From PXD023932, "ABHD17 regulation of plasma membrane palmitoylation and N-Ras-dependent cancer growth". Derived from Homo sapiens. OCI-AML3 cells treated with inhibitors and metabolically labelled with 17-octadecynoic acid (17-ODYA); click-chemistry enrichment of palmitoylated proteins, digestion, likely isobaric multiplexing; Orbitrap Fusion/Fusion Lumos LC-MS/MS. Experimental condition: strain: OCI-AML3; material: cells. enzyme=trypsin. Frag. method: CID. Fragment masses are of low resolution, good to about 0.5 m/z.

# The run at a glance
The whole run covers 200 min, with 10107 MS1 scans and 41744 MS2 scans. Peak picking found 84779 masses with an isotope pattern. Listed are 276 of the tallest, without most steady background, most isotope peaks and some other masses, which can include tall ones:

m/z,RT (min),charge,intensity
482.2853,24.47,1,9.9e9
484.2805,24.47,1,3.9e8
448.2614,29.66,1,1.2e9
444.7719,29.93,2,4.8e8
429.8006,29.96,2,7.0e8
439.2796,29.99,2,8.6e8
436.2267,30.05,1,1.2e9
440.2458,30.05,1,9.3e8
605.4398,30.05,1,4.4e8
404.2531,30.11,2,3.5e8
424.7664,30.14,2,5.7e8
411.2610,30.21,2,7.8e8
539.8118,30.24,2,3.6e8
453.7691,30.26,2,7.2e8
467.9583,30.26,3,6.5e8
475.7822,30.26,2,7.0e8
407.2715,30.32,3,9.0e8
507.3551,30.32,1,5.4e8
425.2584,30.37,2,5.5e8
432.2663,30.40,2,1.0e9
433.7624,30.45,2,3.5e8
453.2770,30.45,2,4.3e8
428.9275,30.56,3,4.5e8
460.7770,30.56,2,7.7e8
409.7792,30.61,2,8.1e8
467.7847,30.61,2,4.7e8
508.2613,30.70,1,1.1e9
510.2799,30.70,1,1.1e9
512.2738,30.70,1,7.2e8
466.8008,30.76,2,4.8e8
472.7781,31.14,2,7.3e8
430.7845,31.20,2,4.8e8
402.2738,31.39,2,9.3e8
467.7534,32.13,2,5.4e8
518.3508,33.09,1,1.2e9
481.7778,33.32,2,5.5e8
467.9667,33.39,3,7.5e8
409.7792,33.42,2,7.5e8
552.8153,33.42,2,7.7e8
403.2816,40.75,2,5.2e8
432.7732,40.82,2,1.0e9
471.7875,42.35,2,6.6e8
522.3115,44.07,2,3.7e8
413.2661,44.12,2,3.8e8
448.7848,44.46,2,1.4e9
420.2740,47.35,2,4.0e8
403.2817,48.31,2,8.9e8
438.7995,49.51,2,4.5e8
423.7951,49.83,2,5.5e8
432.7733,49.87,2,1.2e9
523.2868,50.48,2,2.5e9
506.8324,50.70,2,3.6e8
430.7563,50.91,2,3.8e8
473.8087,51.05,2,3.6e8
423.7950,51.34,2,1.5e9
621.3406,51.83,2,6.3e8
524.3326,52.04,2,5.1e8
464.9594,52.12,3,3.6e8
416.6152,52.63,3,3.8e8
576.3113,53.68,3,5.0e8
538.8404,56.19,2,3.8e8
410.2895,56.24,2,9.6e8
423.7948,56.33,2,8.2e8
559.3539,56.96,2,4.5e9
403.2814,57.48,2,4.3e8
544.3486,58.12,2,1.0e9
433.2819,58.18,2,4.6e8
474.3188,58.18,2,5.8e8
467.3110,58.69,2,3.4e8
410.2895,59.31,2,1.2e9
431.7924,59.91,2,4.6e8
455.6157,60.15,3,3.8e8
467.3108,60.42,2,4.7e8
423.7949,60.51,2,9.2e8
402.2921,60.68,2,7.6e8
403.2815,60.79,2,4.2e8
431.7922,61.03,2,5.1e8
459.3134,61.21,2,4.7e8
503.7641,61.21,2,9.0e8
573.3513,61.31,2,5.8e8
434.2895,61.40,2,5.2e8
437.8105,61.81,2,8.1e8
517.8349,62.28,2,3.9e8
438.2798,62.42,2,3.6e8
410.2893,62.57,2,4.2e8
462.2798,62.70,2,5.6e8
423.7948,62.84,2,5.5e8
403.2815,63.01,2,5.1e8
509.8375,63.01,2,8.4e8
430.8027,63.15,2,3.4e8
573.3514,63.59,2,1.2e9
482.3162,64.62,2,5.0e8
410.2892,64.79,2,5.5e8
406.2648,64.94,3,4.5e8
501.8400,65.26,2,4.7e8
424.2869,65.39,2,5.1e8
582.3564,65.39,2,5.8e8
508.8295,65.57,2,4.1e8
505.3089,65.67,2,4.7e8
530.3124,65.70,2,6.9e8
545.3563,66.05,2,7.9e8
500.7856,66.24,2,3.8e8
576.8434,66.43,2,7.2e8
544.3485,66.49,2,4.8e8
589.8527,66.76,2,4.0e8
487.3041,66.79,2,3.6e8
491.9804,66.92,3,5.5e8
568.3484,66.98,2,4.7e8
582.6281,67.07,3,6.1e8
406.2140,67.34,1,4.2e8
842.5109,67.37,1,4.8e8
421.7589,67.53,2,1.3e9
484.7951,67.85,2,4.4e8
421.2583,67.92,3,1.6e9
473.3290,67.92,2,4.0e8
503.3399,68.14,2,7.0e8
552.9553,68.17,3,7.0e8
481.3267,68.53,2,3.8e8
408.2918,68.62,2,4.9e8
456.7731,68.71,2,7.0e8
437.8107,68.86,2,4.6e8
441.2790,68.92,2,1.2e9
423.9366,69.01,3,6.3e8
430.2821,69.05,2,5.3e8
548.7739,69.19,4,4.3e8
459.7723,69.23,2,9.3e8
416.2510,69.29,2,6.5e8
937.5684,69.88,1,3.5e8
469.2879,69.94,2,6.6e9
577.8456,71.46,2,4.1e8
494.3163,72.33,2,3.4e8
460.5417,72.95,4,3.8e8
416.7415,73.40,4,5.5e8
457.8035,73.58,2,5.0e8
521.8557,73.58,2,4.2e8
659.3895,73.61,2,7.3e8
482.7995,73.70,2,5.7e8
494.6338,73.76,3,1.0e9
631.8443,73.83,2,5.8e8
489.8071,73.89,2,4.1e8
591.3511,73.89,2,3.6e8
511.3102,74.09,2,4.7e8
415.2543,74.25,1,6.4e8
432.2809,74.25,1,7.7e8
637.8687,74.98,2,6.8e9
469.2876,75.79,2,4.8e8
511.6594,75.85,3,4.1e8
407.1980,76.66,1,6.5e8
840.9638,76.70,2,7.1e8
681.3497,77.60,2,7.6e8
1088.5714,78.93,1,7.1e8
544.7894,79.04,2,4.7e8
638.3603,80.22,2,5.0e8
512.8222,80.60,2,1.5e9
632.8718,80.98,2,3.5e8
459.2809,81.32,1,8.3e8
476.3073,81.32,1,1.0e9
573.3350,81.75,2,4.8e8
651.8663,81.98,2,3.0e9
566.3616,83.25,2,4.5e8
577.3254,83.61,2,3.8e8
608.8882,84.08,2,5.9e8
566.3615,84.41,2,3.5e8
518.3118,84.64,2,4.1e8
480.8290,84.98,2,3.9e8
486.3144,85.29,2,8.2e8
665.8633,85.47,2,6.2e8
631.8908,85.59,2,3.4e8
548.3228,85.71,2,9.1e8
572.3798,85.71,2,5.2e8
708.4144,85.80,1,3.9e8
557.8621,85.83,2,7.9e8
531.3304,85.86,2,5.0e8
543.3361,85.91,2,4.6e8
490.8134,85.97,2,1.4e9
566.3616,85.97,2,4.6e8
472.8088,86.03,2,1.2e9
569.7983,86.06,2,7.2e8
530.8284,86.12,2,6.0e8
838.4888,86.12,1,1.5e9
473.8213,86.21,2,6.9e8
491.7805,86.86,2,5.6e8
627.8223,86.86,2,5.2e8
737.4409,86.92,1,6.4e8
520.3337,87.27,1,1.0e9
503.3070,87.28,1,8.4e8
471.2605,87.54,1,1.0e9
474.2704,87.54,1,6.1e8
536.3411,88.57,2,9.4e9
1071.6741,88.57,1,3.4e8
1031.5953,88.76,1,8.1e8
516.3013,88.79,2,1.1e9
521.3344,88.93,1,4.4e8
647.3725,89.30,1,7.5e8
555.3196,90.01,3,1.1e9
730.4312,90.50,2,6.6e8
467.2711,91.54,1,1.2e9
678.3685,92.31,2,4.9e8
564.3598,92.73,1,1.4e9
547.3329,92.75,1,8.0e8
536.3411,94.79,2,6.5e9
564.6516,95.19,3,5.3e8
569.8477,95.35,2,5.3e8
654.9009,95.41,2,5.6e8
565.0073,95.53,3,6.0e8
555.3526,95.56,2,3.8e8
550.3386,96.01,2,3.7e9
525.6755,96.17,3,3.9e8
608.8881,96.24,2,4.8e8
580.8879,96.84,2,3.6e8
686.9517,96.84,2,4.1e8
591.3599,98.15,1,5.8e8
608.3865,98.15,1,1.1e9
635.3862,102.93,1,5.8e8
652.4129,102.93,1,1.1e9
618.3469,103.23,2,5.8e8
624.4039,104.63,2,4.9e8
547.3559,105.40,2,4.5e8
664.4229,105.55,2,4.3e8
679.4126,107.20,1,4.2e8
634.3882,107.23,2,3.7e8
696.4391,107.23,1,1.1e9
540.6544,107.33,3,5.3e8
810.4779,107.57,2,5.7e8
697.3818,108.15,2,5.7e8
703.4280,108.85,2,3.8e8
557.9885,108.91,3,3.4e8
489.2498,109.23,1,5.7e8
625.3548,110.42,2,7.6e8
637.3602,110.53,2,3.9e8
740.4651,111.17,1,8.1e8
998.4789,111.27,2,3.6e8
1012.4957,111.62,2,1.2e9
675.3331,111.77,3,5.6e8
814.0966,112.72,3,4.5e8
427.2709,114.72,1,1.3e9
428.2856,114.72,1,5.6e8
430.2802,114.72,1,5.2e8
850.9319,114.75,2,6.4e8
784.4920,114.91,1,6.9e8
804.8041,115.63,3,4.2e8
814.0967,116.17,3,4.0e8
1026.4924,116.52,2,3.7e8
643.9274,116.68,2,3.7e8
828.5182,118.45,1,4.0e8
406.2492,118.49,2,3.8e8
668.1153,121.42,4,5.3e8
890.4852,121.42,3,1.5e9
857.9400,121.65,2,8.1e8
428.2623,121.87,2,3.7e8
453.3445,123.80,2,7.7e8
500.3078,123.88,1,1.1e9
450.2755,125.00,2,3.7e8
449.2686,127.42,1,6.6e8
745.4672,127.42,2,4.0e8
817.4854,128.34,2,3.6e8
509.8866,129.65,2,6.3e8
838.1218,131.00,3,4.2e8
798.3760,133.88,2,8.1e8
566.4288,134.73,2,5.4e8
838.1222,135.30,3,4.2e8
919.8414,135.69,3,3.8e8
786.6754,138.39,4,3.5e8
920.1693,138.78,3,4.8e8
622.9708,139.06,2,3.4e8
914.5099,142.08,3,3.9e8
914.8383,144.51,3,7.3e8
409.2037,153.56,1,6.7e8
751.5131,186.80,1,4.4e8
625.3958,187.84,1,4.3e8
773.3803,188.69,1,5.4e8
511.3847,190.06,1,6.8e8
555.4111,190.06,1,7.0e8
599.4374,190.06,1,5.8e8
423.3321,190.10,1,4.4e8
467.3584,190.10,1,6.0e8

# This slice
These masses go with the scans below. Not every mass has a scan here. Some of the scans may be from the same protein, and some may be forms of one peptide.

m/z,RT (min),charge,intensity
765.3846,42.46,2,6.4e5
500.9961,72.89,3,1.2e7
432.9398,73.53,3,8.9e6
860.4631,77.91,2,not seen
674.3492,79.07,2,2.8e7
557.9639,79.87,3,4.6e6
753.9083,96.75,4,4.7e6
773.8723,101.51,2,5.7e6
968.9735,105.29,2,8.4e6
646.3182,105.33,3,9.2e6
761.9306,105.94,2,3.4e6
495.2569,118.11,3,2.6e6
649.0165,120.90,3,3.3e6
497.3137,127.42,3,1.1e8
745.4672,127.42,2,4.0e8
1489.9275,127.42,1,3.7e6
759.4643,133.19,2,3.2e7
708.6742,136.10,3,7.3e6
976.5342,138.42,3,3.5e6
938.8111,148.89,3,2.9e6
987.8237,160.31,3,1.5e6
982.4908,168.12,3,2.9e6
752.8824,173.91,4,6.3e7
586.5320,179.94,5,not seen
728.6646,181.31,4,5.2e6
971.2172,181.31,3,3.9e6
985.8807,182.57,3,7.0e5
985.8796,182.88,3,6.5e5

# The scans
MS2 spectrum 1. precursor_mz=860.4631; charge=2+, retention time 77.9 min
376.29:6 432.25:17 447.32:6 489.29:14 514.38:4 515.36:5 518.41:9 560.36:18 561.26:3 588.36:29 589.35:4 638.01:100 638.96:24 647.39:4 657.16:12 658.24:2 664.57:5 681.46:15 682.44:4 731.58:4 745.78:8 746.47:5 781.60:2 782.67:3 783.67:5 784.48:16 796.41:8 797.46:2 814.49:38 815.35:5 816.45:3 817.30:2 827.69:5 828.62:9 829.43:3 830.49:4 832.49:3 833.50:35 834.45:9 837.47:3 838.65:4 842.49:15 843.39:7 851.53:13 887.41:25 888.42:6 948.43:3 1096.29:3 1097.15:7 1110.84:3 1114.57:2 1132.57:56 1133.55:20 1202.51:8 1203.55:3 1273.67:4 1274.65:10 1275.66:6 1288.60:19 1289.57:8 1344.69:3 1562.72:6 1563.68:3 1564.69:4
Labelled peaks:
m/z 1132.57: y9
m/z 833.50: y6
m/z 588.36: b4
m/z 887.41: b7
m/z 1133.55: y9 iso1
m/z 1288.60: y11
m/z 560.36: a4
m/z 432.25: b2
m/z 489.29: b3
m/z 851.53: precursor-H2O^2
m/z 834.45: y6 iso1
m/z 518.41: y3 or y8^2
m/z 1202.51: b10
m/z 1289.57: y11 iso1
m/z 447.32: y2
m/z 376.29: y1
m/z 888.42: b7 iso1
m/z 746.47: y5
m/z 647.39: y4
m/z 1273.67: b11
m/z 589.35: b4 iso1
m/z 1344.69: b12
m/z 1203.55: b10 iso1
m/z 948.43: y7
m/z 1114.57: y9-H2O
Interpretation: [TMT6plex]-SDGVPSDSVEAAK[TMT6plex] (confident, 99%)
Source protein: Nucleosome assembly protein 1-like 4 (NAP1L4, Q99733)

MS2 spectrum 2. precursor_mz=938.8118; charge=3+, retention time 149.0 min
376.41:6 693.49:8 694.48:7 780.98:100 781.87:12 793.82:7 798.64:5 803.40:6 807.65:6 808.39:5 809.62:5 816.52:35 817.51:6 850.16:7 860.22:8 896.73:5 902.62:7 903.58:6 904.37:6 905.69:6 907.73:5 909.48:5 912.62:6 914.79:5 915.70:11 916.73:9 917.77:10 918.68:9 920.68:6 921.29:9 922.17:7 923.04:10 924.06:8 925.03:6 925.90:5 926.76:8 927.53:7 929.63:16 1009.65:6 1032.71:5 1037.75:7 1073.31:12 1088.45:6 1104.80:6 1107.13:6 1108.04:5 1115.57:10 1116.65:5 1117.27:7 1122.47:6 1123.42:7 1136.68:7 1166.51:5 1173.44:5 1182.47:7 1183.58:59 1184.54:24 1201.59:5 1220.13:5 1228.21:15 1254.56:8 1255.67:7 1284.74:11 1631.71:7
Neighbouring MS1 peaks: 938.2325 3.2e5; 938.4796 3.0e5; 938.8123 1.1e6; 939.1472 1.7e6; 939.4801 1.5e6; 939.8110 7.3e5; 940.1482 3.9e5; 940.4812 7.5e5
Labelled peaks:
m/z 780.98: b13^2
m/z 1183.58: y11
m/z 816.52: b14^2
m/z 1184.54: y11 iso1
m/z 1228.21: b22^2
m/z 1284.74: b23^2
m/z 1115.57: b9
m/z 1254.56: y12
m/z 1631.71: b14
m/z 1255.67: y12 iso1
m/z 803.40: b6
m/z 1116.65: b9 iso1
Interpretation: [TMT6plex]-NVSTGDVNVEMNAAPGVDLTQLLNN (tentative, 60%) or anything else (tentative, 40%)
Source protein: Keratin, type I cytoskeletal 10 (KRT10, P13645) (or a close relative), a common contaminant, if the peptide is right

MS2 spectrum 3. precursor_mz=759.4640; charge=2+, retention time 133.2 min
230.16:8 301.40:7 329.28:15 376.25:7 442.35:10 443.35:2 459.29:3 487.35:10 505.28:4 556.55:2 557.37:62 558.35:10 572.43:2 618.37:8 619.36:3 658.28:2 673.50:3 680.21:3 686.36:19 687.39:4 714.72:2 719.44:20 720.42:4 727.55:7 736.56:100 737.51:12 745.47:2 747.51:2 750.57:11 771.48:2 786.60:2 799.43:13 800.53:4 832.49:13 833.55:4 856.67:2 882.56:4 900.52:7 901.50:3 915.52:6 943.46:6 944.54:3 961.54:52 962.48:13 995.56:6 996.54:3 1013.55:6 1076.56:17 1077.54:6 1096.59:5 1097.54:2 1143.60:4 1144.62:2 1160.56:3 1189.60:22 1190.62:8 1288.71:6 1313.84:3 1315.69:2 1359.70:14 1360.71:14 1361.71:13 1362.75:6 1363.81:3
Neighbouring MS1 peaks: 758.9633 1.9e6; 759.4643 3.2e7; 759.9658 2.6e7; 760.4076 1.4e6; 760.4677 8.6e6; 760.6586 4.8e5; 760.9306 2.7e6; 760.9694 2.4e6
Labelled peaks:
m/z 557.37: b3
m/z 961.54: y6
m/z 1189.60: y8
m/z 719.44: y4
m/z 686.36: b4
m/z 1076.56: y7
m/z 329.28: b1
m/z 832.49: y5
m/z 962.48: y6 iso1
m/z 799.43: b5
m/z 750.57: precursor-H2O^2
m/z 487.35: y2-H2O
m/z 442.35: b2
m/z 558.35: b3 iso1
m/z 1190.62: y8 iso1
m/z 618.37: y3
m/z 900.52: b6
m/z 376.25: y1
m/z 1077.54: y7 iso1
m/z 995.56: b7-H2O
m/z 943.46: y6-H2O
m/z 1013.55: b7
m/z 882.56: b6-H2O
m/z 833.55: y5 iso1
m/z 687.39: b4 iso1
m/z 800.53: b5 iso1
m/z 720.42: y4 iso1
m/z 505.28: y2
m/z 996.54: b7-H2O iso1
m/z 901.50: b6 iso1
m/z 619.36: y3 iso1
m/z 771.48: a5
m/z 443.35: b2 iso1
Interpretation: [TMT6plex]-VLDELTLT[Formyl]K[TMT6plex] (fairly confident, 90%)
Source protein: Keratin, type I cytoskeletal 10 (KRT10, P13645) (or a close relative), a common contaminant

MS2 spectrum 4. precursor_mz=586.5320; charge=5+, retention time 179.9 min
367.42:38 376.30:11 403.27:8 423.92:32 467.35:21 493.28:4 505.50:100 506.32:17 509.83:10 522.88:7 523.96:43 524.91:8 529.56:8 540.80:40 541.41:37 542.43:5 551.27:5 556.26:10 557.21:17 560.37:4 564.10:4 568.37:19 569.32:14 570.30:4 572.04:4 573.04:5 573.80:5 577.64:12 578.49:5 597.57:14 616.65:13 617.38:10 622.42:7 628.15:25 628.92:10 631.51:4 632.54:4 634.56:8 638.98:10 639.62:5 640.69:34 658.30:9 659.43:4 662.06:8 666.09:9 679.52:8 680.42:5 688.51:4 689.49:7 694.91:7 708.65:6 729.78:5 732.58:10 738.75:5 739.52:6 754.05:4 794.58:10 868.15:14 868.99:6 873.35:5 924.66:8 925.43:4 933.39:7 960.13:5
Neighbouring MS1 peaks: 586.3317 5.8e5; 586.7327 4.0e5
Labelled peaks:
m/z 505.50: y4^2
m/z 523.96: b7^2
m/z 540.80: y5^2
m/z 367.42: y2^2
m/z 423.92: y3^2
m/z 628.15: y12^3
m/z 467.35: b6^2
m/z 868.15: b13^2 or y11-H2O^2
m/z 597.57: y6^2
m/z 376.30: y1
m/z 556.26: y10^3
m/z 794.58: b12-H2O^2 or y16-H2O^3
m/z 666.09: y13^3
m/z 658.30: b4
m/z 933.39: b6
m/z 659.43: b4 iso1
Interpretation: [TMT6plex]-ADLEM[Oxidation]QIESLTEELAYLK[TMT6plex]K[TMT6plex] as its M+1 isotope (confident, 99%)
Source protein: Keratin, type I cytoskeletal 10 (KRT10, P13645) (or a close relative), a common contaminant

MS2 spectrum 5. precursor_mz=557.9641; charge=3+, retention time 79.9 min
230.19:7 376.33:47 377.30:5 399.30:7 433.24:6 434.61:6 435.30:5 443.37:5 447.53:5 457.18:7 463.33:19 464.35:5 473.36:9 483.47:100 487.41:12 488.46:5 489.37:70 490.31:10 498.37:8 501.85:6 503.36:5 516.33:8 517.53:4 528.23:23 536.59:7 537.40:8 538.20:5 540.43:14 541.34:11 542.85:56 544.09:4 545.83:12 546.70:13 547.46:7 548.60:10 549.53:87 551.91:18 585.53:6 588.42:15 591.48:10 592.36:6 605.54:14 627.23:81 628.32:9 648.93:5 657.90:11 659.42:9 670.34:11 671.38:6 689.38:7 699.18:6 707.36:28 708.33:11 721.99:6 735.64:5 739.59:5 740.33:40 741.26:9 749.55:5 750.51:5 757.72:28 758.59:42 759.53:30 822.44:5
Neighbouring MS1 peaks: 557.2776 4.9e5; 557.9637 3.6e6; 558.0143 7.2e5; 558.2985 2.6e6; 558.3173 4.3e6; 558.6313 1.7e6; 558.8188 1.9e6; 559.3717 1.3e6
Labelled peaks:
m/z 483.47: b6^2
m/z 376.33: y1
m/z 707.36: y4
m/z 463.33: y2
m/z 605.54: b8^2
m/z 670.34: b4-NH3
m/z 708.33: y4 iso1
m/z 659.42: a4
m/z 516.33: b2-NH3
m/z 689.38: y4-H2O
m/z 671.38: b4-NH3 iso1
m/z 464.35: y2 iso1
m/z 822.44: y5
m/z 648.93: b9^2
m/z 377.30: y1 iso1
Interpretation: [TMT6plex]-RFPGYDS[Formyl]ESK[TMT6plex] (fairly confident, 90%)
Source protein: Large ribosomal subunit protein uL18 (RPL5, P46777)

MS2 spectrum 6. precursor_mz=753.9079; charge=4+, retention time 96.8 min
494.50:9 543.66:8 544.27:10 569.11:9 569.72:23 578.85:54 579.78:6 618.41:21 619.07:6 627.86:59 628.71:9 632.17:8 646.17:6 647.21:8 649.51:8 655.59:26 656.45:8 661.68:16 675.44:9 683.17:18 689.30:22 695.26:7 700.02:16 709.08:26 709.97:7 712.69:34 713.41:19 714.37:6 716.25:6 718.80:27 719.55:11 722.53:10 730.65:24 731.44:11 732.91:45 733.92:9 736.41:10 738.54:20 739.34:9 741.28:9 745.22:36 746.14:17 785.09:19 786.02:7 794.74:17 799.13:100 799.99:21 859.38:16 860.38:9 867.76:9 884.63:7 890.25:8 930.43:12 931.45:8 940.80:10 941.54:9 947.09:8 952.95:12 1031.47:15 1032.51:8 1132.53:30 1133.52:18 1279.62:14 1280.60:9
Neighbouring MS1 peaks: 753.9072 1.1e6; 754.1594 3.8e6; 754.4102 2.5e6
Labelled peaks:
m/z 799.13: b9^2
m/z 627.86: b11^3
m/z 578.85: b10^3
m/z 1132.53: y10
m/z 709.08: y12^2
m/z 730.65: b8^2
m/z 1133.52: y10 iso1
m/z 859.38: y7
m/z 1031.47: y9
m/z 1279.62: y11
m/z 930.43: y8
m/z 1280.60: y11 iso1
m/z 867.76: b10^2
m/z 860.38: y7 iso1
m/z 1032.51: y9 iso1
m/z 632.17: y5
m/z 931.45: y8 iso1
m/z 890.25: y20^3
Interpretation: [TMT6plex]-DQQQK[TMT6plex]PLYHHFTTAINTENIR (confident, 99%)
Source protein: Guanine nucleotide-binding protein subunit alpha-13 (GNA13, Q14344)

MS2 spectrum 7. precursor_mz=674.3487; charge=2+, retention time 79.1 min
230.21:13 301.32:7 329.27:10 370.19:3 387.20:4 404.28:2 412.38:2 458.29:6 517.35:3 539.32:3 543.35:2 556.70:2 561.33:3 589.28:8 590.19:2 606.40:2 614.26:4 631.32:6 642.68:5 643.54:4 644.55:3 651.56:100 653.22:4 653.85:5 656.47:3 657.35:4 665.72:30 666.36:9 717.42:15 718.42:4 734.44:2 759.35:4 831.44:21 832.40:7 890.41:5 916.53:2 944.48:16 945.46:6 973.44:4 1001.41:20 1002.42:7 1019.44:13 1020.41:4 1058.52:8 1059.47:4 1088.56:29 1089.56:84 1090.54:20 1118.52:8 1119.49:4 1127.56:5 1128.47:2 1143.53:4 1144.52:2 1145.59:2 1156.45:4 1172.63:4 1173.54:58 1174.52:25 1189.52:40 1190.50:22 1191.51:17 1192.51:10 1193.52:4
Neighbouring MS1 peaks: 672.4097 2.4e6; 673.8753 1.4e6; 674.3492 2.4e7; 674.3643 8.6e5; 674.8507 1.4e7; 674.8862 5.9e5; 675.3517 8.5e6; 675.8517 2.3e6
Labelled peaks:
m/z 1173.54: b8
m/z 1174.52: b8 iso1
m/z 831.44: b5
m/z 1001.41: y8-H2O
m/z 944.48: b6
m/z 717.42: b4
m/z 1019.44: y8
m/z 329.27: b1
m/z 589.28: b3
m/z 1058.52: b7
m/z 301.32: a1
m/z 832.40: b5 iso1
m/z 945.46: b6 iso1
m/z 458.29: b2
m/z 631.32: y5
m/z 890.41: y7
m/z 1156.45: b8-NH3
m/z 1020.41: y8 iso1
m/z 387.20: y3-NH3
m/z 614.26: y5-NH3
m/z 718.42: b4 iso1
m/z 759.35: y6
m/z 1059.47: b7 iso1
m/z 517.35: y4
m/z 561.33: a3
m/z 590.19: b3 iso1
m/z 916.53: a6
m/z 404.28: y3
Interpretation: [TMT6plex]-VT[Formyl]MQNLNDR (fairly confident, 90%)
Source protein: Keratin, type I cytoskeletal 10 (KRT10, P13645) (or a close relative), a common contaminant

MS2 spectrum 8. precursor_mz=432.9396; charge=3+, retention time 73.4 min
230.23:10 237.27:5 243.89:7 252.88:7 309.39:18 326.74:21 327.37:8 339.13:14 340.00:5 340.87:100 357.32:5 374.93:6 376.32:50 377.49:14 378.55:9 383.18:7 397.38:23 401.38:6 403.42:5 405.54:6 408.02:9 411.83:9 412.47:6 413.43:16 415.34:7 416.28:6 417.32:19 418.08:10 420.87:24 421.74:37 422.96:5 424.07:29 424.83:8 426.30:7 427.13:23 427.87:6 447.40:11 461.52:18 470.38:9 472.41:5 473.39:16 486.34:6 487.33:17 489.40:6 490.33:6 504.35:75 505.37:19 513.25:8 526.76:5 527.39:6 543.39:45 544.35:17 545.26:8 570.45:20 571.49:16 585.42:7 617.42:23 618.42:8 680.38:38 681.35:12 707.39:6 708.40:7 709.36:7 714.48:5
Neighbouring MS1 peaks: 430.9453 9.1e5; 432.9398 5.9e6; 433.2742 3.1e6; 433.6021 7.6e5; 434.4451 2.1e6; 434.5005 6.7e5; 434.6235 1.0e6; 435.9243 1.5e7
Labelled peaks:
m/z 340.87: b4^2
m/z 504.35: y2
m/z 376.32: y1
m/z 543.39: b3
m/z 680.38: b4
m/z 397.38: b5^2
m/z 617.42: y3
m/z 427.13: precursor-H2O^3
m/z 505.37: y2 iso1
m/z 309.39: y3^2
m/z 461.52: b6^2
m/z 487.33: y2-NH3
m/z 544.35: b3 iso1
m/z 413.43: y5^2
m/z 377.49: y1 iso1
m/z 681.35: b4 iso1
m/z 618.42: y3 iso1
m/z 486.34: y2-H2O
m/z 472.41: b2
Interpretation: [TMT6plex]-ELAHIQK[TMT6plex] (fairly confident, 95%)
Source protein: Myosin-binding protein H (MYBPH, Q13203)

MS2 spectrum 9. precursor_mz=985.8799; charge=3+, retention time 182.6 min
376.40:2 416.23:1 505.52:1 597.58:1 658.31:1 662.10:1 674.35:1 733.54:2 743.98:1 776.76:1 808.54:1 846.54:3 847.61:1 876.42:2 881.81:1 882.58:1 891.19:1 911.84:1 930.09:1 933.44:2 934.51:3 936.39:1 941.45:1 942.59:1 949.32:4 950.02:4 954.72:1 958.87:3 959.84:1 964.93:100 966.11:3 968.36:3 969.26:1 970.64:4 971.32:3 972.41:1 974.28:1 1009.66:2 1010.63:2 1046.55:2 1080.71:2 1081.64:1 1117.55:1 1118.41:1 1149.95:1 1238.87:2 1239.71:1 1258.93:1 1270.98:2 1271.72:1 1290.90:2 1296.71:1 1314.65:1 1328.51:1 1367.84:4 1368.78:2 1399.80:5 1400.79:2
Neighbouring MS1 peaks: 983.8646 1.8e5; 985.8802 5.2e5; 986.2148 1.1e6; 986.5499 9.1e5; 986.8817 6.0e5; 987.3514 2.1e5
Labelled peaks:
m/z 964.93: b15-H2O^2
m/z 846.54: y3
m/z 1290.90: b18^2
m/z 1009.66: y4
m/z 733.54: y2
m/z 1080.71: y5
m/z 1010.63: y4 iso1
m/z 1081.64: y5 iso1
m/z 847.61: y3 iso1
Interpretation: [TMT6plex]-ADLEM[Oxidation]QIES[Formyl]LTEELAYLK[TMT6plex]K[TMT6plex] (doubtful, 20%) or [TMT6plex]-ADLEM[Oxidation]QIESLT[Formyl]EELAYLK[TMT6plex]K[TMT6plex] (doubtful, 20%) or anything else (tentative, 60%)
Source protein: Keratin, type I cytoskeletal 10 (KRT10, P13645) (or a close relative), a common contaminant, if the peptide is right

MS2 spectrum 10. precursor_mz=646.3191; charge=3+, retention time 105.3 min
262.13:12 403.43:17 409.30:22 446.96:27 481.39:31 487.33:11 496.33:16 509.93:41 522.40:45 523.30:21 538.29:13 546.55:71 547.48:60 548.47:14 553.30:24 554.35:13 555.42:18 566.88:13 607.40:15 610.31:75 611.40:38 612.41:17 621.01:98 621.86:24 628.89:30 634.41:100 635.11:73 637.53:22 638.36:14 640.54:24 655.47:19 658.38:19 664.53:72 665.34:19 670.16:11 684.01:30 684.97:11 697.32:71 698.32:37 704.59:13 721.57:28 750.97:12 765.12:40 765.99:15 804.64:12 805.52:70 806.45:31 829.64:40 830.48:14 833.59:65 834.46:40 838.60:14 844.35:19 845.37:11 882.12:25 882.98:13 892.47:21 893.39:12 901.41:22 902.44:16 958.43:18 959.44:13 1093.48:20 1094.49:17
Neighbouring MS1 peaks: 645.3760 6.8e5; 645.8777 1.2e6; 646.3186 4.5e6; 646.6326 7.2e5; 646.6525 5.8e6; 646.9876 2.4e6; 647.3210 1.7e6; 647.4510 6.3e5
Labelled peaks:
m/z 621.01: b12^2
m/z 610.31: y6
m/z 664.53: b13^2
m/z 697.32: y7
m/z 805.52: b7
m/z 509.93: b10-H2O^2
m/z 829.64: b17-H2O^2
m/z 765.12: b16^2
m/z 611.40: y6 iso1
m/z 698.32: y7 iso1
m/z 481.39: b9-H2O^2
m/z 806.45: b7 iso1
m/z 684.01: b14-H2O^2
m/z 721.57: b15^2
m/z 882.12: b18^2
m/z 553.30: y5
m/z 901.41: y9
m/z 409.30: y3
m/z 892.47: b8
m/z 1093.48: b11
m/z 844.35: y8
m/z 658.38: b6
m/z 655.47: b13-H2O^2
m/z 958.43: y10
m/z 1094.49: b11 iso1
m/z 496.33: y4
m/z 902.44: y9 iso1
m/z 838.60: b17^2
m/z 959.44: y10 iso1
m/z 538.29: b11-H2O^2
m/z 566.88: y12^2
m/z 893.39: b8 iso1
m/z 262.13: y2
m/z 845.37: y8 iso1
m/z 487.33: b3
Interpretation: [TMT6plex]-GSLGGGFSSGGFSGGSFSR (confident, 99%)
Source protein: Keratin, type I cytoskeletal 10 (KRT10, P13645) (or a close relative), a common contaminant

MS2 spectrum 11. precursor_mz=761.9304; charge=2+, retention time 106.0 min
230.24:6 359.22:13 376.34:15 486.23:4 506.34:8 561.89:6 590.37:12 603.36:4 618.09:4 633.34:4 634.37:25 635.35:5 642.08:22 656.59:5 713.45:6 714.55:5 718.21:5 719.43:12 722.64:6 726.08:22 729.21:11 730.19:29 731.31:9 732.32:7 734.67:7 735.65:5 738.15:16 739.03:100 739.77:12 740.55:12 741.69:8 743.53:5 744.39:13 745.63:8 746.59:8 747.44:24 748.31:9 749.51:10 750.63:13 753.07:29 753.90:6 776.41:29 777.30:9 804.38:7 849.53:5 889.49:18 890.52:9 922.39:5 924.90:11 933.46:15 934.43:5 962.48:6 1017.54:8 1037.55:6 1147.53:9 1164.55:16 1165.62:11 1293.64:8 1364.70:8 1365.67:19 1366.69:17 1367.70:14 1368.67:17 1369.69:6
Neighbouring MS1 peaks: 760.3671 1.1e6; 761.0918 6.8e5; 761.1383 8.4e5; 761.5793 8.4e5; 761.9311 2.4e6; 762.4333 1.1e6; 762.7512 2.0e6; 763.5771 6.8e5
Labelled peaks:
m/z 753.07: precursor-H2O^2
m/z 776.41: y5
m/z 634.37: b3
m/z 747.44: b4
m/z 889.49: y6
m/z 1164.55: y8
m/z 376.34: y1
m/z 933.46: b6
m/z 359.22: b1
m/z 719.43: y4
m/z 590.37: y3
m/z 1165.62: y8 iso1
m/z 748.31: b4 iso1
m/z 890.52: y6 iso1
m/z 1147.53: b8
m/z 777.30: y5 iso1
m/z 1017.54: y7
m/z 506.34: b2
m/z 804.38: b5
m/z 635.35: b3 iso1
m/z 934.43: b6 iso1
Interpretation: [TMT6plex]-EFQLGES[Formyl]VK[TMT6plex] (fairly confident, 85%) or anything else (doubtful, 15%)
Source protein: Guanine nucleotide-binding protein subunit alpha-13 (GNA13, Q14344) (or a close relative)

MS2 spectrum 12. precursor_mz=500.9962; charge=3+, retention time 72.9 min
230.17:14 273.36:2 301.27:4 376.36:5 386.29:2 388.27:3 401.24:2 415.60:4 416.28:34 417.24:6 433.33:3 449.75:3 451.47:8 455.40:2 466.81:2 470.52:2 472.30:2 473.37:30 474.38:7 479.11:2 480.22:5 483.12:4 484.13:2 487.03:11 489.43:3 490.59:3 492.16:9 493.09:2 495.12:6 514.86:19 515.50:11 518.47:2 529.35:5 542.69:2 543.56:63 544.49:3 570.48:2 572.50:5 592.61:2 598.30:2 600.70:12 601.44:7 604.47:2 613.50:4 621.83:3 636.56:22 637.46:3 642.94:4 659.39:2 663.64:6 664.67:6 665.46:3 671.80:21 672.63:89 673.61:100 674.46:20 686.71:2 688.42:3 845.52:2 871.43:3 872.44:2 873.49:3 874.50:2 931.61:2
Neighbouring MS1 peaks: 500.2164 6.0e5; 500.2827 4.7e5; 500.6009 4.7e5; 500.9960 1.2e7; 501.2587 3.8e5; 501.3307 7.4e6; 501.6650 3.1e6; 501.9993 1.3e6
Labelled peaks:
m/z 543.56: y6^2
m/z 416.28: b2
m/z 473.37: y2
m/z 514.86: b6^2
m/z 600.70: y7^2
m/z 487.03: y5^2
m/z 451.47: y4^2
m/z 474.38: y2 iso1
m/z 417.24: b2 iso1
m/z 376.36: y1
m/z 529.35: b3
m/z 301.27: b1
m/z 388.27: a2
m/z 455.40: y2-H2O
Interpretation: [TMT6plex]-ADIAAK[TMT6plex]PK[TMT6plex] (confident, 99%)
Source protein: Myosin-binding protein H (MYBPH, Q13203)

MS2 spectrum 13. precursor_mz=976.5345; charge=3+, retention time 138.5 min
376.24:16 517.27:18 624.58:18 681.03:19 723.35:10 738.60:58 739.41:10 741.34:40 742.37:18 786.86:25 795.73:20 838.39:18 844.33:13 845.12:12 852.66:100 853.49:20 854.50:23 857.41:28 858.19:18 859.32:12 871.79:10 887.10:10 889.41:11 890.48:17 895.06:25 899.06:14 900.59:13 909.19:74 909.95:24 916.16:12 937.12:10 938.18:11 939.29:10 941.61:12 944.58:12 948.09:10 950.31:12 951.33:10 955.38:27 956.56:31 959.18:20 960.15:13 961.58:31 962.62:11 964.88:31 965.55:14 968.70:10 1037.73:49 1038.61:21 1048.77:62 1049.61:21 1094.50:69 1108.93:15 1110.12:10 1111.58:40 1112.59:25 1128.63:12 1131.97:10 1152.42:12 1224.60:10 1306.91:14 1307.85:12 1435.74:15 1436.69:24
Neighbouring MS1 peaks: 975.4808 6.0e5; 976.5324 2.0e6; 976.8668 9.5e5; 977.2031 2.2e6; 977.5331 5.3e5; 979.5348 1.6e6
Labelled peaks:
m/z 852.66: b11^2
m/z 909.19: b12^2
m/z 1094.50: b15^2
m/z 738.60: b9^2
m/z 1037.73: b14^2
m/z 741.34: y4
m/z 1111.58: y7
m/z 1112.59: y7 iso1
m/z 854.50: y5
m/z 795.73: b10^2
m/z 681.03: b8^2
m/z 624.58: b7^2
m/z 742.37: y4 iso1
m/z 376.24: y1
m/z 723.35: y4-H2O
m/z 1224.60: y8
Interpretation: [TMT6plex]-SK[TMT6plex]ELTTEIDNNIEQIS[Formyl]SYK[TMT6plex] (tentative, 45%) or [TMT6plex]-SK[TMT6plex]ELTTEIDNNIEQISS[Formyl]YK[TMT6plex] (tentative, 45%)
Source protein: Keratin, type I cytoskeletal 10 (KRT10, P13645) (or a close relative), a common contaminant

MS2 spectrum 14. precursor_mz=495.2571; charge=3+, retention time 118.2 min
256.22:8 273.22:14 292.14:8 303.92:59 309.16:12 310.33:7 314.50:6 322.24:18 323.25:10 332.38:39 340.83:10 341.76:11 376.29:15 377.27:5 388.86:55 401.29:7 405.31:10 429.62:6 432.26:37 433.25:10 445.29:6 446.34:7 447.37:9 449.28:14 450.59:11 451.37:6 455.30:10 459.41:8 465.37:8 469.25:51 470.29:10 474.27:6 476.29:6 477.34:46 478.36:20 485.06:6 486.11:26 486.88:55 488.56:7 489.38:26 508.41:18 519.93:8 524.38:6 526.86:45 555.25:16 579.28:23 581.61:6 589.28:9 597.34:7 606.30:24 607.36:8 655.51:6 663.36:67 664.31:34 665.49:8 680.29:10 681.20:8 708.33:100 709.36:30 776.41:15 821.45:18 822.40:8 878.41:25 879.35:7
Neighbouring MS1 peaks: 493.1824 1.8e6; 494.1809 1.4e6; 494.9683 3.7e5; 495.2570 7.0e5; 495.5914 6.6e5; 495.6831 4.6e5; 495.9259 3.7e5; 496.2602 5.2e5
Labelled peaks:
m/z 708.33: b4
m/z 663.36: y5
m/z 303.92: y4^2
m/z 388.86: y6^2
m/z 469.25: y3
m/z 526.86: y8^2
m/z 332.38: y5^2
m/z 432.26: b2
m/z 664.31: y5 iso1
m/z 709.36: b4 iso1
m/z 489.38: precursor-H2O^3
m/z 878.41: b6
m/z 606.30: y4
m/z 579.28: b3
m/z 322.24: y2
m/z 508.41: b7^2
m/z 821.45: b5
m/z 776.41: y6
m/z 433.25: b2 iso1
m/z 470.29: y3 iso1
m/z 680.29: a4
m/z 589.28: y4-NH3
m/z 607.36: y4 iso1
m/z 822.40: b5 iso1
m/z 879.35: b6 iso1
m/z 655.51: b9^2
Interpretation: [TMT6plex]-SDFEIGHFFR (confident, 99%)
Source protein: Nucleosome assembly protein 1-like 4 (NAP1L4, Q99733)

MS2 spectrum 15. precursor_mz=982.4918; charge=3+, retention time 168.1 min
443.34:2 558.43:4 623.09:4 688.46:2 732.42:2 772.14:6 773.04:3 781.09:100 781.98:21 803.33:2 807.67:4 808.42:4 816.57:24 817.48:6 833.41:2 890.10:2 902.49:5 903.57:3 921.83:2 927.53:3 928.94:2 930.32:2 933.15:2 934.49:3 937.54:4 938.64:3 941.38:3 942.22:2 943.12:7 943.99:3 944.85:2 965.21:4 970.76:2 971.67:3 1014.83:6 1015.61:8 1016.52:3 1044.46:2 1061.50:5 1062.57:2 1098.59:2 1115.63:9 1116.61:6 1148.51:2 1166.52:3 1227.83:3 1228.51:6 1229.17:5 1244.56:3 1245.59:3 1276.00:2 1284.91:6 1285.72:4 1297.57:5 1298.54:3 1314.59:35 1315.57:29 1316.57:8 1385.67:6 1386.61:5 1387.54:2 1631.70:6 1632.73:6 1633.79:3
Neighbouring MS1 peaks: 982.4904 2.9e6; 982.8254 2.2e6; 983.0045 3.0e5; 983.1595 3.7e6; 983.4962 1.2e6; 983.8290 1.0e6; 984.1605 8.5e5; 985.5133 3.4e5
Labelled peaks:
m/z 781.09: b13^2
m/z 1314.59: y12
m/z 1315.57: y12 iso1
m/z 816.57: b14^2
m/z 1115.63: b9
m/z 943.12: b17^2
m/z 1385.67: y13
m/z 1632.73: b14 iso1
m/z 1116.61: b9 iso1
m/z 1631.70: b14
m/z 1386.61: y13 iso1
m/z 1297.57: y12-NH3
m/z 902.49: b7
m/z 1061.50: y9
m/z 903.57: b7 iso1
m/z 1244.56: b10
m/z 1298.54: y12-NH3 iso1
m/z 1062.57: y9 iso1
m/z 443.34: b2
m/z 1044.46: y9-NH3
m/z 803.33: b6
m/z 833.41: y7
m/z 732.42: y6
Interpretation: [TMT6plex]-NVSTGDVNVEMNAAPGVDLTQLLNNM (fairly confident, 90%)
Source protein: Keratin, type I cytoskeletal 10 (KRT10, P13645) (or a close relative), a common contaminant

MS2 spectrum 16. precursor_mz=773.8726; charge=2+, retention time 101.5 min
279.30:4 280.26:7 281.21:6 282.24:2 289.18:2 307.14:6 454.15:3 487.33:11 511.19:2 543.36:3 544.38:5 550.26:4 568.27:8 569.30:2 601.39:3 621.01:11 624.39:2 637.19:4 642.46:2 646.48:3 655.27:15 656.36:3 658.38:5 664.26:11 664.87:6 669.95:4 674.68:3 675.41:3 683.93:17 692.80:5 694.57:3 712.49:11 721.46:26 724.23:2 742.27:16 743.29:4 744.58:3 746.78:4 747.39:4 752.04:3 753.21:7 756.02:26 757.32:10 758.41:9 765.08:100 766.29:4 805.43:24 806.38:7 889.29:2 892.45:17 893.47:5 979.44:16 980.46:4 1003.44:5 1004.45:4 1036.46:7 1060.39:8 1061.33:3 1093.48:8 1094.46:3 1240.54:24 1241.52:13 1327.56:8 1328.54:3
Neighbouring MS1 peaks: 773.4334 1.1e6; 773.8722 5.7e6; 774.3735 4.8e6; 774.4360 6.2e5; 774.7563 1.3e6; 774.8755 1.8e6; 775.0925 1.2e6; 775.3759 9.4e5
Compared with scan 10, the neutral mass is about 390.20 Da lighter. Recurring here: scan 10's b3, b6, b7, b8 and b11. Shifted by that mass: that scan's y7 to 307.14 (y4 here), y8 to 454.15 (y5 here), y9 to 511.19 (y6 here), y10 to 568.27 (y7 here).
Labelled peaks:
m/z 765.08: precursor-H2O^2
m/z 1240.54: b12
m/z 805.43: b7
m/z 892.45: b8
m/z 742.27: y9
m/z 979.44: b9
m/z 655.27: y8
m/z 1241.52: b12 iso1
m/z 487.33: b3
m/z 568.27: y7
m/z 1060.39: y13
m/z 1327.56: b13
m/z 1093.48: b11
m/z 806.38: b7 iso1
m/z 1036.46: b10
m/z 307.14: y4
m/z 544.38: b4
m/z 893.47: b8 iso1
m/z 658.38: b6
m/z 1003.44: y12
m/z 743.29: y9 iso1
m/z 980.46: b9 iso1
m/z 637.19: y8-H2O
m/z 550.26: y7-H2O
m/z 1328.54: b13 iso1
m/z 656.36: y8 iso1
m/z 601.39: b5
m/z 1094.46: b11 iso1
m/z 1061.33: y13 iso1
m/z 454.15: y5
m/z 889.29: y10
m/z 569.30: y7 iso1
m/z 511.19: y6
m/z 724.23: y9-H2O
Interpretation: [TMT6plex]-GSLGGGFSSGGFSGGS (confident, 99%)
Source protein: Keratin, type I cytoskeletal 10 (KRT10, P13645) (or a close relative), a common contaminant

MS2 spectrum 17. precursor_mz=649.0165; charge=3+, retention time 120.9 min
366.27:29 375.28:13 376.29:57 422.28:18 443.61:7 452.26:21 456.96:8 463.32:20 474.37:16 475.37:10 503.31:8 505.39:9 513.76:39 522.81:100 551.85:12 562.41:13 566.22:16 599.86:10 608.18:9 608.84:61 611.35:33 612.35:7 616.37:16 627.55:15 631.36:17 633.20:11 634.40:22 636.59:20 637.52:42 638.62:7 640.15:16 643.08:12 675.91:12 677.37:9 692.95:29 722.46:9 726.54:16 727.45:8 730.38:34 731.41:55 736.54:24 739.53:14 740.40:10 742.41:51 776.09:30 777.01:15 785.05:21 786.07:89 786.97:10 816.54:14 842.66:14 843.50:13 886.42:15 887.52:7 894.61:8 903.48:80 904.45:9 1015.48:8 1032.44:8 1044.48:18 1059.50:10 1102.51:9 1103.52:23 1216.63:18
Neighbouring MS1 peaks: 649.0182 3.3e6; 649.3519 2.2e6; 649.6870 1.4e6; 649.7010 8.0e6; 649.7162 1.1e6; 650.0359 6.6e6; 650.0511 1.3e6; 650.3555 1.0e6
Labelled peaks:
m/z 786.07: b12^2
m/z 730.38: b5
m/z 611.35: y5
m/z 736.54: b11^2
m/z 616.37: b4
m/z 474.37: y4
m/z 886.42: y7
m/z 739.53: y6
m/z 842.66: b13^2
m/z 375.28: y3
m/z 643.08: precursor-H2O^3
m/z 551.85: y9^2
m/z 1059.50: b8
m/z 1102.51: y9
m/z 503.31: b3
m/z 1015.48: y8
m/z 456.96: b7-H2O^2
m/z 443.61: y7^2
m/z 612.35: y5 iso1
m/z 887.52: y7 iso1
Interpretation: [TMT6plex]-DGTINLSEFQHVISR (confident, 99%)
Source protein: Calcium and integrin-binding protein 1 (CIB1, Q99828)

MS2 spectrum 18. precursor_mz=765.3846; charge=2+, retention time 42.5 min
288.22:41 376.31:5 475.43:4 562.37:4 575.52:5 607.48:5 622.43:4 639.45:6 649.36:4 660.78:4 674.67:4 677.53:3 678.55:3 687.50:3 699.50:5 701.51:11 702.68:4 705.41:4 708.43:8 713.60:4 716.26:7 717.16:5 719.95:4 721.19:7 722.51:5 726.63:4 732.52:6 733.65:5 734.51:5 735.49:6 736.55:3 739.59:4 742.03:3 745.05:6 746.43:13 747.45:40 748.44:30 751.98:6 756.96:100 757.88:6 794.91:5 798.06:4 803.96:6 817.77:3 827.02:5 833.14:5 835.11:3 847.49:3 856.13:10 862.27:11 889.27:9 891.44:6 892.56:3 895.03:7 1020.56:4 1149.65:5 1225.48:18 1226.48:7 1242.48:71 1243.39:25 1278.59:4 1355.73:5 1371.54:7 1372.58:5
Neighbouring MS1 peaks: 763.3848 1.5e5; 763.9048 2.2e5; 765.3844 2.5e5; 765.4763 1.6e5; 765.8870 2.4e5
Labelled peaks:
m/z 1242.48: b8
m/z 288.22: y2
m/z 1243.39: b8 iso1
m/z 1225.48: b8-NH3
m/z 708.43: y9^2
m/z 1226.48: b8-NH3 iso1
m/z 891.44: y5
m/z 1149.65: y7
m/z 1355.73: b9
m/z 1278.59: y8
m/z 1020.56: y6
m/z 892.56: y5 iso1
Interpretation: NHEEEMK[TMT6plex]DLR (confident, 99%)
Source protein: Keratin, type I cytoskeletal 10 (KRT10, P13645) (or a close relative), a common contaminant

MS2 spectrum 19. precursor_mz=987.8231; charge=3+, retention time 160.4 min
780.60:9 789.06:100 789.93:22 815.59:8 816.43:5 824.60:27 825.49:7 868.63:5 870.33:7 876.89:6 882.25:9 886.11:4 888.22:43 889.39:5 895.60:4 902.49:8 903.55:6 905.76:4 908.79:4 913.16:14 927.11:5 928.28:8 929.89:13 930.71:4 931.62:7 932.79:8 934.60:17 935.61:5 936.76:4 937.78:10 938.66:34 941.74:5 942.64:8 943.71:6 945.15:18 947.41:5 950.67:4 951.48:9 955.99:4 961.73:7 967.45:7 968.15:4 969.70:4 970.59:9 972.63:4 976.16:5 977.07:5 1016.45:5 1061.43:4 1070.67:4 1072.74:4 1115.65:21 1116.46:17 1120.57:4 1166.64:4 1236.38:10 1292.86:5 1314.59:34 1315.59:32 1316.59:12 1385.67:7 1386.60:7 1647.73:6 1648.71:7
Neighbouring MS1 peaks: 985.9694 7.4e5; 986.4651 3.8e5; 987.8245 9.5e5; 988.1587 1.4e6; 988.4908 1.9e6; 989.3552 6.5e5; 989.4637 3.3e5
Relative to scan 15, the neutral mass is about 15.99 Da heavier. Recurring here: that scan's b7, y9, y12 and y13. Shifted by that mass, divided by the ion's charge: scan 15's b13^2 to 789.06, b14 to 1647.73, b14^2 to 824.60.
Labelled peaks:
m/z 789.06: b13^2
m/z 1314.59: y12
m/z 1315.59: y12 iso1
m/z 824.60: b14^2
m/z 1115.65: b9 or b20^2
m/z 1236.38: b22^2
m/z 815.59: b14-H2O^2 or y7-H2O
m/z 902.49: b7
m/z 1386.60: y13 iso1
m/z 1385.67: y13
m/z 1648.71: b14 iso1
m/z 1647.73: b14
m/z 903.55: b7 iso1
m/z 1292.86: b23^2
m/z 1016.45: b8
m/z 1061.43: y9
Interpretation: [TMT6plex]-NVSTGDVNVEM[Oxidation]NAAPGVDLTQLLNNM (tentative, 60%) or anything else (tentative, 40%)
Source protein: Keratin, type I cytoskeletal 10 (KRT10, P13645) (or a close relative), a common contaminant, if the peptide is right

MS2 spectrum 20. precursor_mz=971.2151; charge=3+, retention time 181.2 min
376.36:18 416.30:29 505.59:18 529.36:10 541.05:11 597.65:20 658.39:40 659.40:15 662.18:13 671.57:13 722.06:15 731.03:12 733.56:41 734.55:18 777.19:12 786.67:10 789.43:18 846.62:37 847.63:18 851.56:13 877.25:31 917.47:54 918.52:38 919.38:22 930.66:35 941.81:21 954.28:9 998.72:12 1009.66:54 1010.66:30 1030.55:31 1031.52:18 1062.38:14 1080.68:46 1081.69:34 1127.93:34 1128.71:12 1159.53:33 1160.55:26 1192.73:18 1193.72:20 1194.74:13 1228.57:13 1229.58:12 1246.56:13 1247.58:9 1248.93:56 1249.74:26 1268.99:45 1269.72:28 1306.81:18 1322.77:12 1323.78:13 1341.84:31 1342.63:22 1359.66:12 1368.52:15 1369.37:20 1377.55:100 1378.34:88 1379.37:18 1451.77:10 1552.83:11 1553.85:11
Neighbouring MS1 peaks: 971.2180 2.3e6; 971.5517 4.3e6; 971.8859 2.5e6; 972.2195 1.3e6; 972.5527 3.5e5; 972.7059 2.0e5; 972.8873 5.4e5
Labelled peaks:
m/z 1248.93: y17^2
m/z 917.47: b6
m/z 1009.66: y4
m/z 1080.68: y5
m/z 1268.99: b18^2
m/z 733.56: y2
m/z 658.39: b4
m/z 918.52: b6 iso1
m/z 846.62: y3
m/z 1127.93: y15^2
m/z 1081.69: y5 iso1
m/z 1159.53: b8
m/z 877.25: y11^2
m/z 1030.55: b7
m/z 1010.66: y4 iso1
m/z 416.30: b2
m/z 1160.55: b8 iso1
m/z 941.81: y12^2
m/z 1193.72: y6
m/z 597.65: y6^2
m/z 1031.52: b7 iso1
m/z 505.59: y4^2
m/z 734.55: y2 iso1
m/z 847.63: y3 iso1
m/z 789.43: b5
m/z 376.36: y1
m/z 722.06: b11-H2O^2
m/z 659.40: b4 iso1
m/z 1062.38: y14^2
m/z 1228.57: b9-H2O
m/z 1246.56: b9
m/z 1194.74: y6 iso1
m/z 671.57: b10-H2O^2
m/z 662.18: y7^2
m/z 731.03: b11^2
m/z 1322.77: y7
m/z 777.19: y9^2
m/z 1359.66: b10
m/z 1229.58: b9-H2O iso1
m/z 1553.85: y9 iso1
m/z 541.05: y5^2
m/z 1552.83: y9
m/z 529.36: b3
m/z 1451.77: y8
m/z 1247.58: b9 iso1
Interpretation: [TMT6plex]-ADLEMQIESLTEELAYLK[TMT6plex]K[TMT6plex] (confident, 99%)
Source protein: Keratin, type I cytoskeletal 10 (KRT10, P13645) (or a close relative), a common contaminant

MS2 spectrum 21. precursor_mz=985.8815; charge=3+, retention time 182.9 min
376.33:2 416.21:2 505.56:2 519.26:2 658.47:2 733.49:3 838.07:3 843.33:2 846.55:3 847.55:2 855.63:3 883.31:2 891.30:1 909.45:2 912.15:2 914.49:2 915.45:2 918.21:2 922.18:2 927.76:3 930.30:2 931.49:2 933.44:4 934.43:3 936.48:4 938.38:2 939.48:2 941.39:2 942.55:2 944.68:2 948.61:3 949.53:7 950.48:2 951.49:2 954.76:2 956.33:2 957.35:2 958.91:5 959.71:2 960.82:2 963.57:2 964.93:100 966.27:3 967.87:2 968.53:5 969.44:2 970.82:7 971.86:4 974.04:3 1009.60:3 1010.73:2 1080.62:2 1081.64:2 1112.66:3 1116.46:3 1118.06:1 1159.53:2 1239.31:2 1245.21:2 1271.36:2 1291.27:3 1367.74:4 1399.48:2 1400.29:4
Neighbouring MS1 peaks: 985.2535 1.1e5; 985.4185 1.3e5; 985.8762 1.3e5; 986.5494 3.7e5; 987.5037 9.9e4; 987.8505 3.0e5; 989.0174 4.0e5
Labelled peaks:
m/z 964.93: b15-H2O^2
m/z 933.44: b6
m/z 1009.60: y4
m/z 733.49: y2
m/z 846.55: y3
m/z 974.04: b15^2
m/z 934.43: b6 iso1
m/z 1080.62: y5
m/z 1010.73: y4 iso1
m/z 847.55: y3 iso1
m/z 1081.64: y5 iso1
Interpretation: [TMT6plex]-ADLEM[Oxidation]QIESLT[Formyl]EELAYLK[TMT6plex]K[TMT6plex] (doubtful, 25%) or [TMT6plex]-ADLEM[Oxidation]QIES[Formyl]LTEELAYLK[TMT6plex]K[TMT6plex] (doubtful, 10%) or anything else (leaning, 65%)
Source protein: Keratin, type I cytoskeletal 10 (KRT10, P13645) (or a close relative), a common contaminant, if the peptide is right

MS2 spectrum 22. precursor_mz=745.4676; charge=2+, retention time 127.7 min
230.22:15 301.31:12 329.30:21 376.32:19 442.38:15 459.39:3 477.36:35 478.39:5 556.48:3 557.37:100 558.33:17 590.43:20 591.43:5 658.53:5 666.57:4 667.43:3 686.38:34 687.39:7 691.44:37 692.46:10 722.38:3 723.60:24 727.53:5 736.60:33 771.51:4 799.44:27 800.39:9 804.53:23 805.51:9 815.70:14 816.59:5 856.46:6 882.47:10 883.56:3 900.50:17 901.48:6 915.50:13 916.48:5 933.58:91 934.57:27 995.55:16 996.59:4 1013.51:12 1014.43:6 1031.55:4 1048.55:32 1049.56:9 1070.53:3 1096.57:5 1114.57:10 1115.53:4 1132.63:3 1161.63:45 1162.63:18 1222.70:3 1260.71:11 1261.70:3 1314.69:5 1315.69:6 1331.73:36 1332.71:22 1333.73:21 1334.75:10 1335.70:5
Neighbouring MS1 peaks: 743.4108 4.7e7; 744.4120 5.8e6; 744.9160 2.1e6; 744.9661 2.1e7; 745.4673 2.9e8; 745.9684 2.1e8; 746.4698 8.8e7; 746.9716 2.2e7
Compared with scan 3, the neutral mass is about 27.99 Da lighter. Shared peaks include scan 3's b1, b2, b3, b4, b5, b6, b7 and y1. Shifted by that mass: that scan's y2 to 477.36, y3 to 590.43, y4 to 691.44, y5 to 804.53, y6 to 933.58.
Labelled peaks:
m/z 557.37: b3
m/z 933.58: y6
m/z 1161.63: y8
m/z 691.44: y4
m/z 477.36: y2
m/z 686.38: b4
m/z 736.60: precursor-H2O^2
m/z 1048.55: y7
m/z 934.57: y6 iso1
m/z 799.44: b5
m/z 804.53: y5
m/z 329.30: b1
m/z 590.43: y3
m/z 376.32: y1
m/z 1162.63: y8 iso1
m/z 558.33: b3 iso1
m/z 900.50: b6
m/z 995.55: b7-H2O
m/z 442.38: b2
m/z 915.50: y6-H2O
m/z 1013.51: b7
m/z 301.31: a1
m/z 882.47: b6-H2O
m/z 1114.57: b8
m/z 692.46: y4 iso1
m/z 800.39: b5 iso1
m/z 1049.56: y7 iso1
m/z 805.51: y5 iso1
m/z 687.39: b4 iso1
m/z 1014.43: b7 iso1
m/z 901.48: b6 iso1
m/z 591.43: y3 iso1
m/z 1096.57: b8-H2O
m/z 478.39: y2 iso1
m/z 1115.53: b8 iso1
m/z 771.51: a5
m/z 1031.55: y7-NH3
m/z 459.39: y2-H2O
m/z 883.56: b6-H2O iso1
Interpretation: [TMT6plex]-VLDELTLTK[TMT6plex] (confident, 99%)
Source protein: Keratin, type I cytoskeletal 10 (KRT10, P13645) (or a close relative), a common contaminant

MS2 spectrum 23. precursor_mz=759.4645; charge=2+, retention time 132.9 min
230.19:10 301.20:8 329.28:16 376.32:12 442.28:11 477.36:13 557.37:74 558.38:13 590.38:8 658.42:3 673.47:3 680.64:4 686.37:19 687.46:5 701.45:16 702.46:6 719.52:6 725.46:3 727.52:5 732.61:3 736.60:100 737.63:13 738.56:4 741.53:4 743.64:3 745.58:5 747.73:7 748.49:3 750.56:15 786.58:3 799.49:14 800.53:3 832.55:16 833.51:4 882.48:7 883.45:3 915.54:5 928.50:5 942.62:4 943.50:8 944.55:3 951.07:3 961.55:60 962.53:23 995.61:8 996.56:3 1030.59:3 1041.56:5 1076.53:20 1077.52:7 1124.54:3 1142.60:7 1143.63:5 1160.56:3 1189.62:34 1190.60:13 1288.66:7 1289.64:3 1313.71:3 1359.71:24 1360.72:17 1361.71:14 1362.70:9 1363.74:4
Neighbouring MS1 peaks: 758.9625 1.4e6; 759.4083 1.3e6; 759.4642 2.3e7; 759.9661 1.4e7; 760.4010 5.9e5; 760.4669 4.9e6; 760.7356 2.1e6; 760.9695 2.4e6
Same precursor as scan 3 and at about the same time. A modification may sit on another residue here, which would move the fragments between the two sites. Recurring here: that scan's b4, b5, y1, y4, y5, y6, y7 and y8.
Labelled peaks:
m/z 557.37: b3
m/z 961.55: y6
m/z 1189.62: y8
m/z 962.53: y6 iso1
m/z 1076.53: y7
m/z 686.37: b4
m/z 329.28: b1
m/z 832.55: y5
m/z 701.45: y4-H2O
m/z 750.56: precursor-H2O^2
m/z 799.49: b5
m/z 1190.60: y8 iso1
m/z 558.38: b3 iso1
m/z 477.36: y2
m/z 376.32: y1
m/z 442.28: b2
m/z 943.50: y6-H2O
m/z 301.20: a1
m/z 590.38: y3
m/z 1142.60: b8
m/z 1077.52: y7 iso1
m/z 719.52: y4
m/z 1143.63: b8 iso1
m/z 928.50: b6
m/z 687.46: b4 iso1
m/z 1041.56: b7
m/z 833.51: y5 iso1
m/z 800.53: b5 iso1
m/z 658.42: a4
Interpretation: [TMT6plex]-VLDELT[Formyl]LTK[TMT6plex] (fairly confident, 90%)
Source protein: Keratin, type I cytoskeletal 10 (KRT10, P13645) (or a close relative), a common contaminant

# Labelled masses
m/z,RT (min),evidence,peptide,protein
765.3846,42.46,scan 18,NHEEEMK[TMT6plex]DLR,"KRT10 (or a close relative), a contaminant"
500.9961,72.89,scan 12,[TMT6plex]-ADIAAK[TMT6plex]PK[TMT6plex],MYBPH
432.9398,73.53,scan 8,[TMT6plex]-ELAHIQK[TMT6plex],MYBPH
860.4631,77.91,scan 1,[TMT6plex]-SDGVPSDSVEAAK[TMT6plex],NAP1L4
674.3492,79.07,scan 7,[TMT6plex]-VT[Formyl]MQNLNDR,"KRT10 (or a close relative), a contaminant"
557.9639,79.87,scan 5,[TMT6plex]-RFPGYDS[Formyl]ESK[TMT6plex],RPL5
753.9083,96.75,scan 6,[TMT6plex]-DQQQK[TMT6plex]PLYHHFTTAINTENIR,GNA13
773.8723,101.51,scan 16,[TMT6plex]-GSLGGGFSSGGFSGGS,"KRT10 (or a close relative), a contaminant"
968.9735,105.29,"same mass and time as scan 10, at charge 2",[TMT6plex]-GSLGGGFSSGGFSGGSFSR,"KRT10 (or a close relative), a contaminant"
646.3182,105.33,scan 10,[TMT6plex]-GSLGGGFSSGGFSGGSFSR,"KRT10 (or a close relative), a contaminant"
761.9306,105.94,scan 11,[TMT6plex]-EFQLGES[Formyl]VK[TMT6plex],GNA13 (or a close relative)
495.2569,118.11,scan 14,[TMT6plex]-SDFEIGHFFR,NAP1L4
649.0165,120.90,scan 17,[TMT6plex]-DGTINLSEFQHVISR,CIB1
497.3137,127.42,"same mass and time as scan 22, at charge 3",[TMT6plex]-VLDELTLTK[TMT6plex],"KRT10 (or a close relative), a contaminant"
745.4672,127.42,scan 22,[TMT6plex]-VLDELTLTK[TMT6plex],"KRT10 (or a close relative), a contaminant"
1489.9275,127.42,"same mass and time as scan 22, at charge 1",[TMT6plex]-VLDELTLTK[TMT6plex],"KRT10 (or a close relative), a contaminant"
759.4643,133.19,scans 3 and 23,[TMT6plex]-VLDELTLT[Formyl]K[TMT6plex],"KRT10 (or a close relative), a contaminant"
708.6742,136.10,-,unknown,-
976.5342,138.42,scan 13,[TMT6plex]-SK[TMT6plex]ELTTEIDNNIEQIS[Formyl]SYK[TMT6plex] (site uncertain),"KRT10 (or a close relative), a contaminant"
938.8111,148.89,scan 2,[TMT6plex]-NVSTGDVNVEMNAAPGVDLTQLLNN (uncertain),"KRT10 (or a close relative), a contaminant, if the peptide is right"
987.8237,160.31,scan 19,[TMT6plex]-NVSTGDVNVEM[Oxidation]NAAPGVDLTQLLNNM (uncertain),"KRT10 (or a close relative), a contaminant, if the peptide is right"
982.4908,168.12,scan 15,[TMT6plex]-NVSTGDVNVEMNAAPGVDLTQLLNNM,"KRT10 (or a close relative), a contaminant"
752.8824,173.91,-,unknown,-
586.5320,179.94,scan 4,[TMT6plex]-ADLEM[Oxidation]QIESLTEELAYLK[TMT6plex]K[TMT6plex] as its M+1 isotope,"KRT10 (or a close relative), a contaminant"
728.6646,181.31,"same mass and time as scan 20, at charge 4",[TMT6plex]-ADLEMQIESLTEELAYLK[TMT6plex]K[TMT6plex],"KRT10 (or a close relative), a contaminant"
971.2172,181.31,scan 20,[TMT6plex]-ADLEMQIESLTEELAYLK[TMT6plex]K[TMT6plex],"KRT10 (or a close relative), a contaminant"
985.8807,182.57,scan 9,[TMT6plex]-ADLEM[Oxidation]QIES[Formyl]LTEELAYLK[TMT6plex]K[TMT6plex] (only a guess),"KRT10 (or a close relative), a contaminant, if the peptide is right"
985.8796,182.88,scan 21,[TMT6plex]-ADLEM[Oxidation]QIESLT[Formyl]EELAYLK[TMT6plex]K[TMT6plex] (only a guess),"KRT10 (or a close relative), a contaminant, if the peptide is right"

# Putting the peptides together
- Scans 1 and 14: 2 peptides of Nucleosome assembly protein 1-like 4 (NAP1L4, Q99733). These scans cover residues 7-19 and 315-324 of its 375 residues.
- Scans 3, 4, 7, 10, 13, 15, 16, 18, 20, 22 and 23: 8 peptides of Keratin, type I cytoskeletal 10 (KRT10, P13645), a common contaminant. These scans cover residues 41-59, 148-156, 258-321 and 344-362 of its 584 residues. 1 of the peptides could also come from a close relative. Scans 2, 9, 19 and 21 may belong here too.
- Scans 6 and 11: 2 peptides of Guanine nucleotide-binding protein subunit alpha-13 (GNA13, Q14344). These scans cover residues 167-175 and 336-356 of its 377 residues. 1 of the peptides could also come from a close relative.
- Scans 8 and 12: 2 peptides of Myosin-binding protein H (MYBPH, Q13203). These scans cover residues 357-371 of its 477 residues.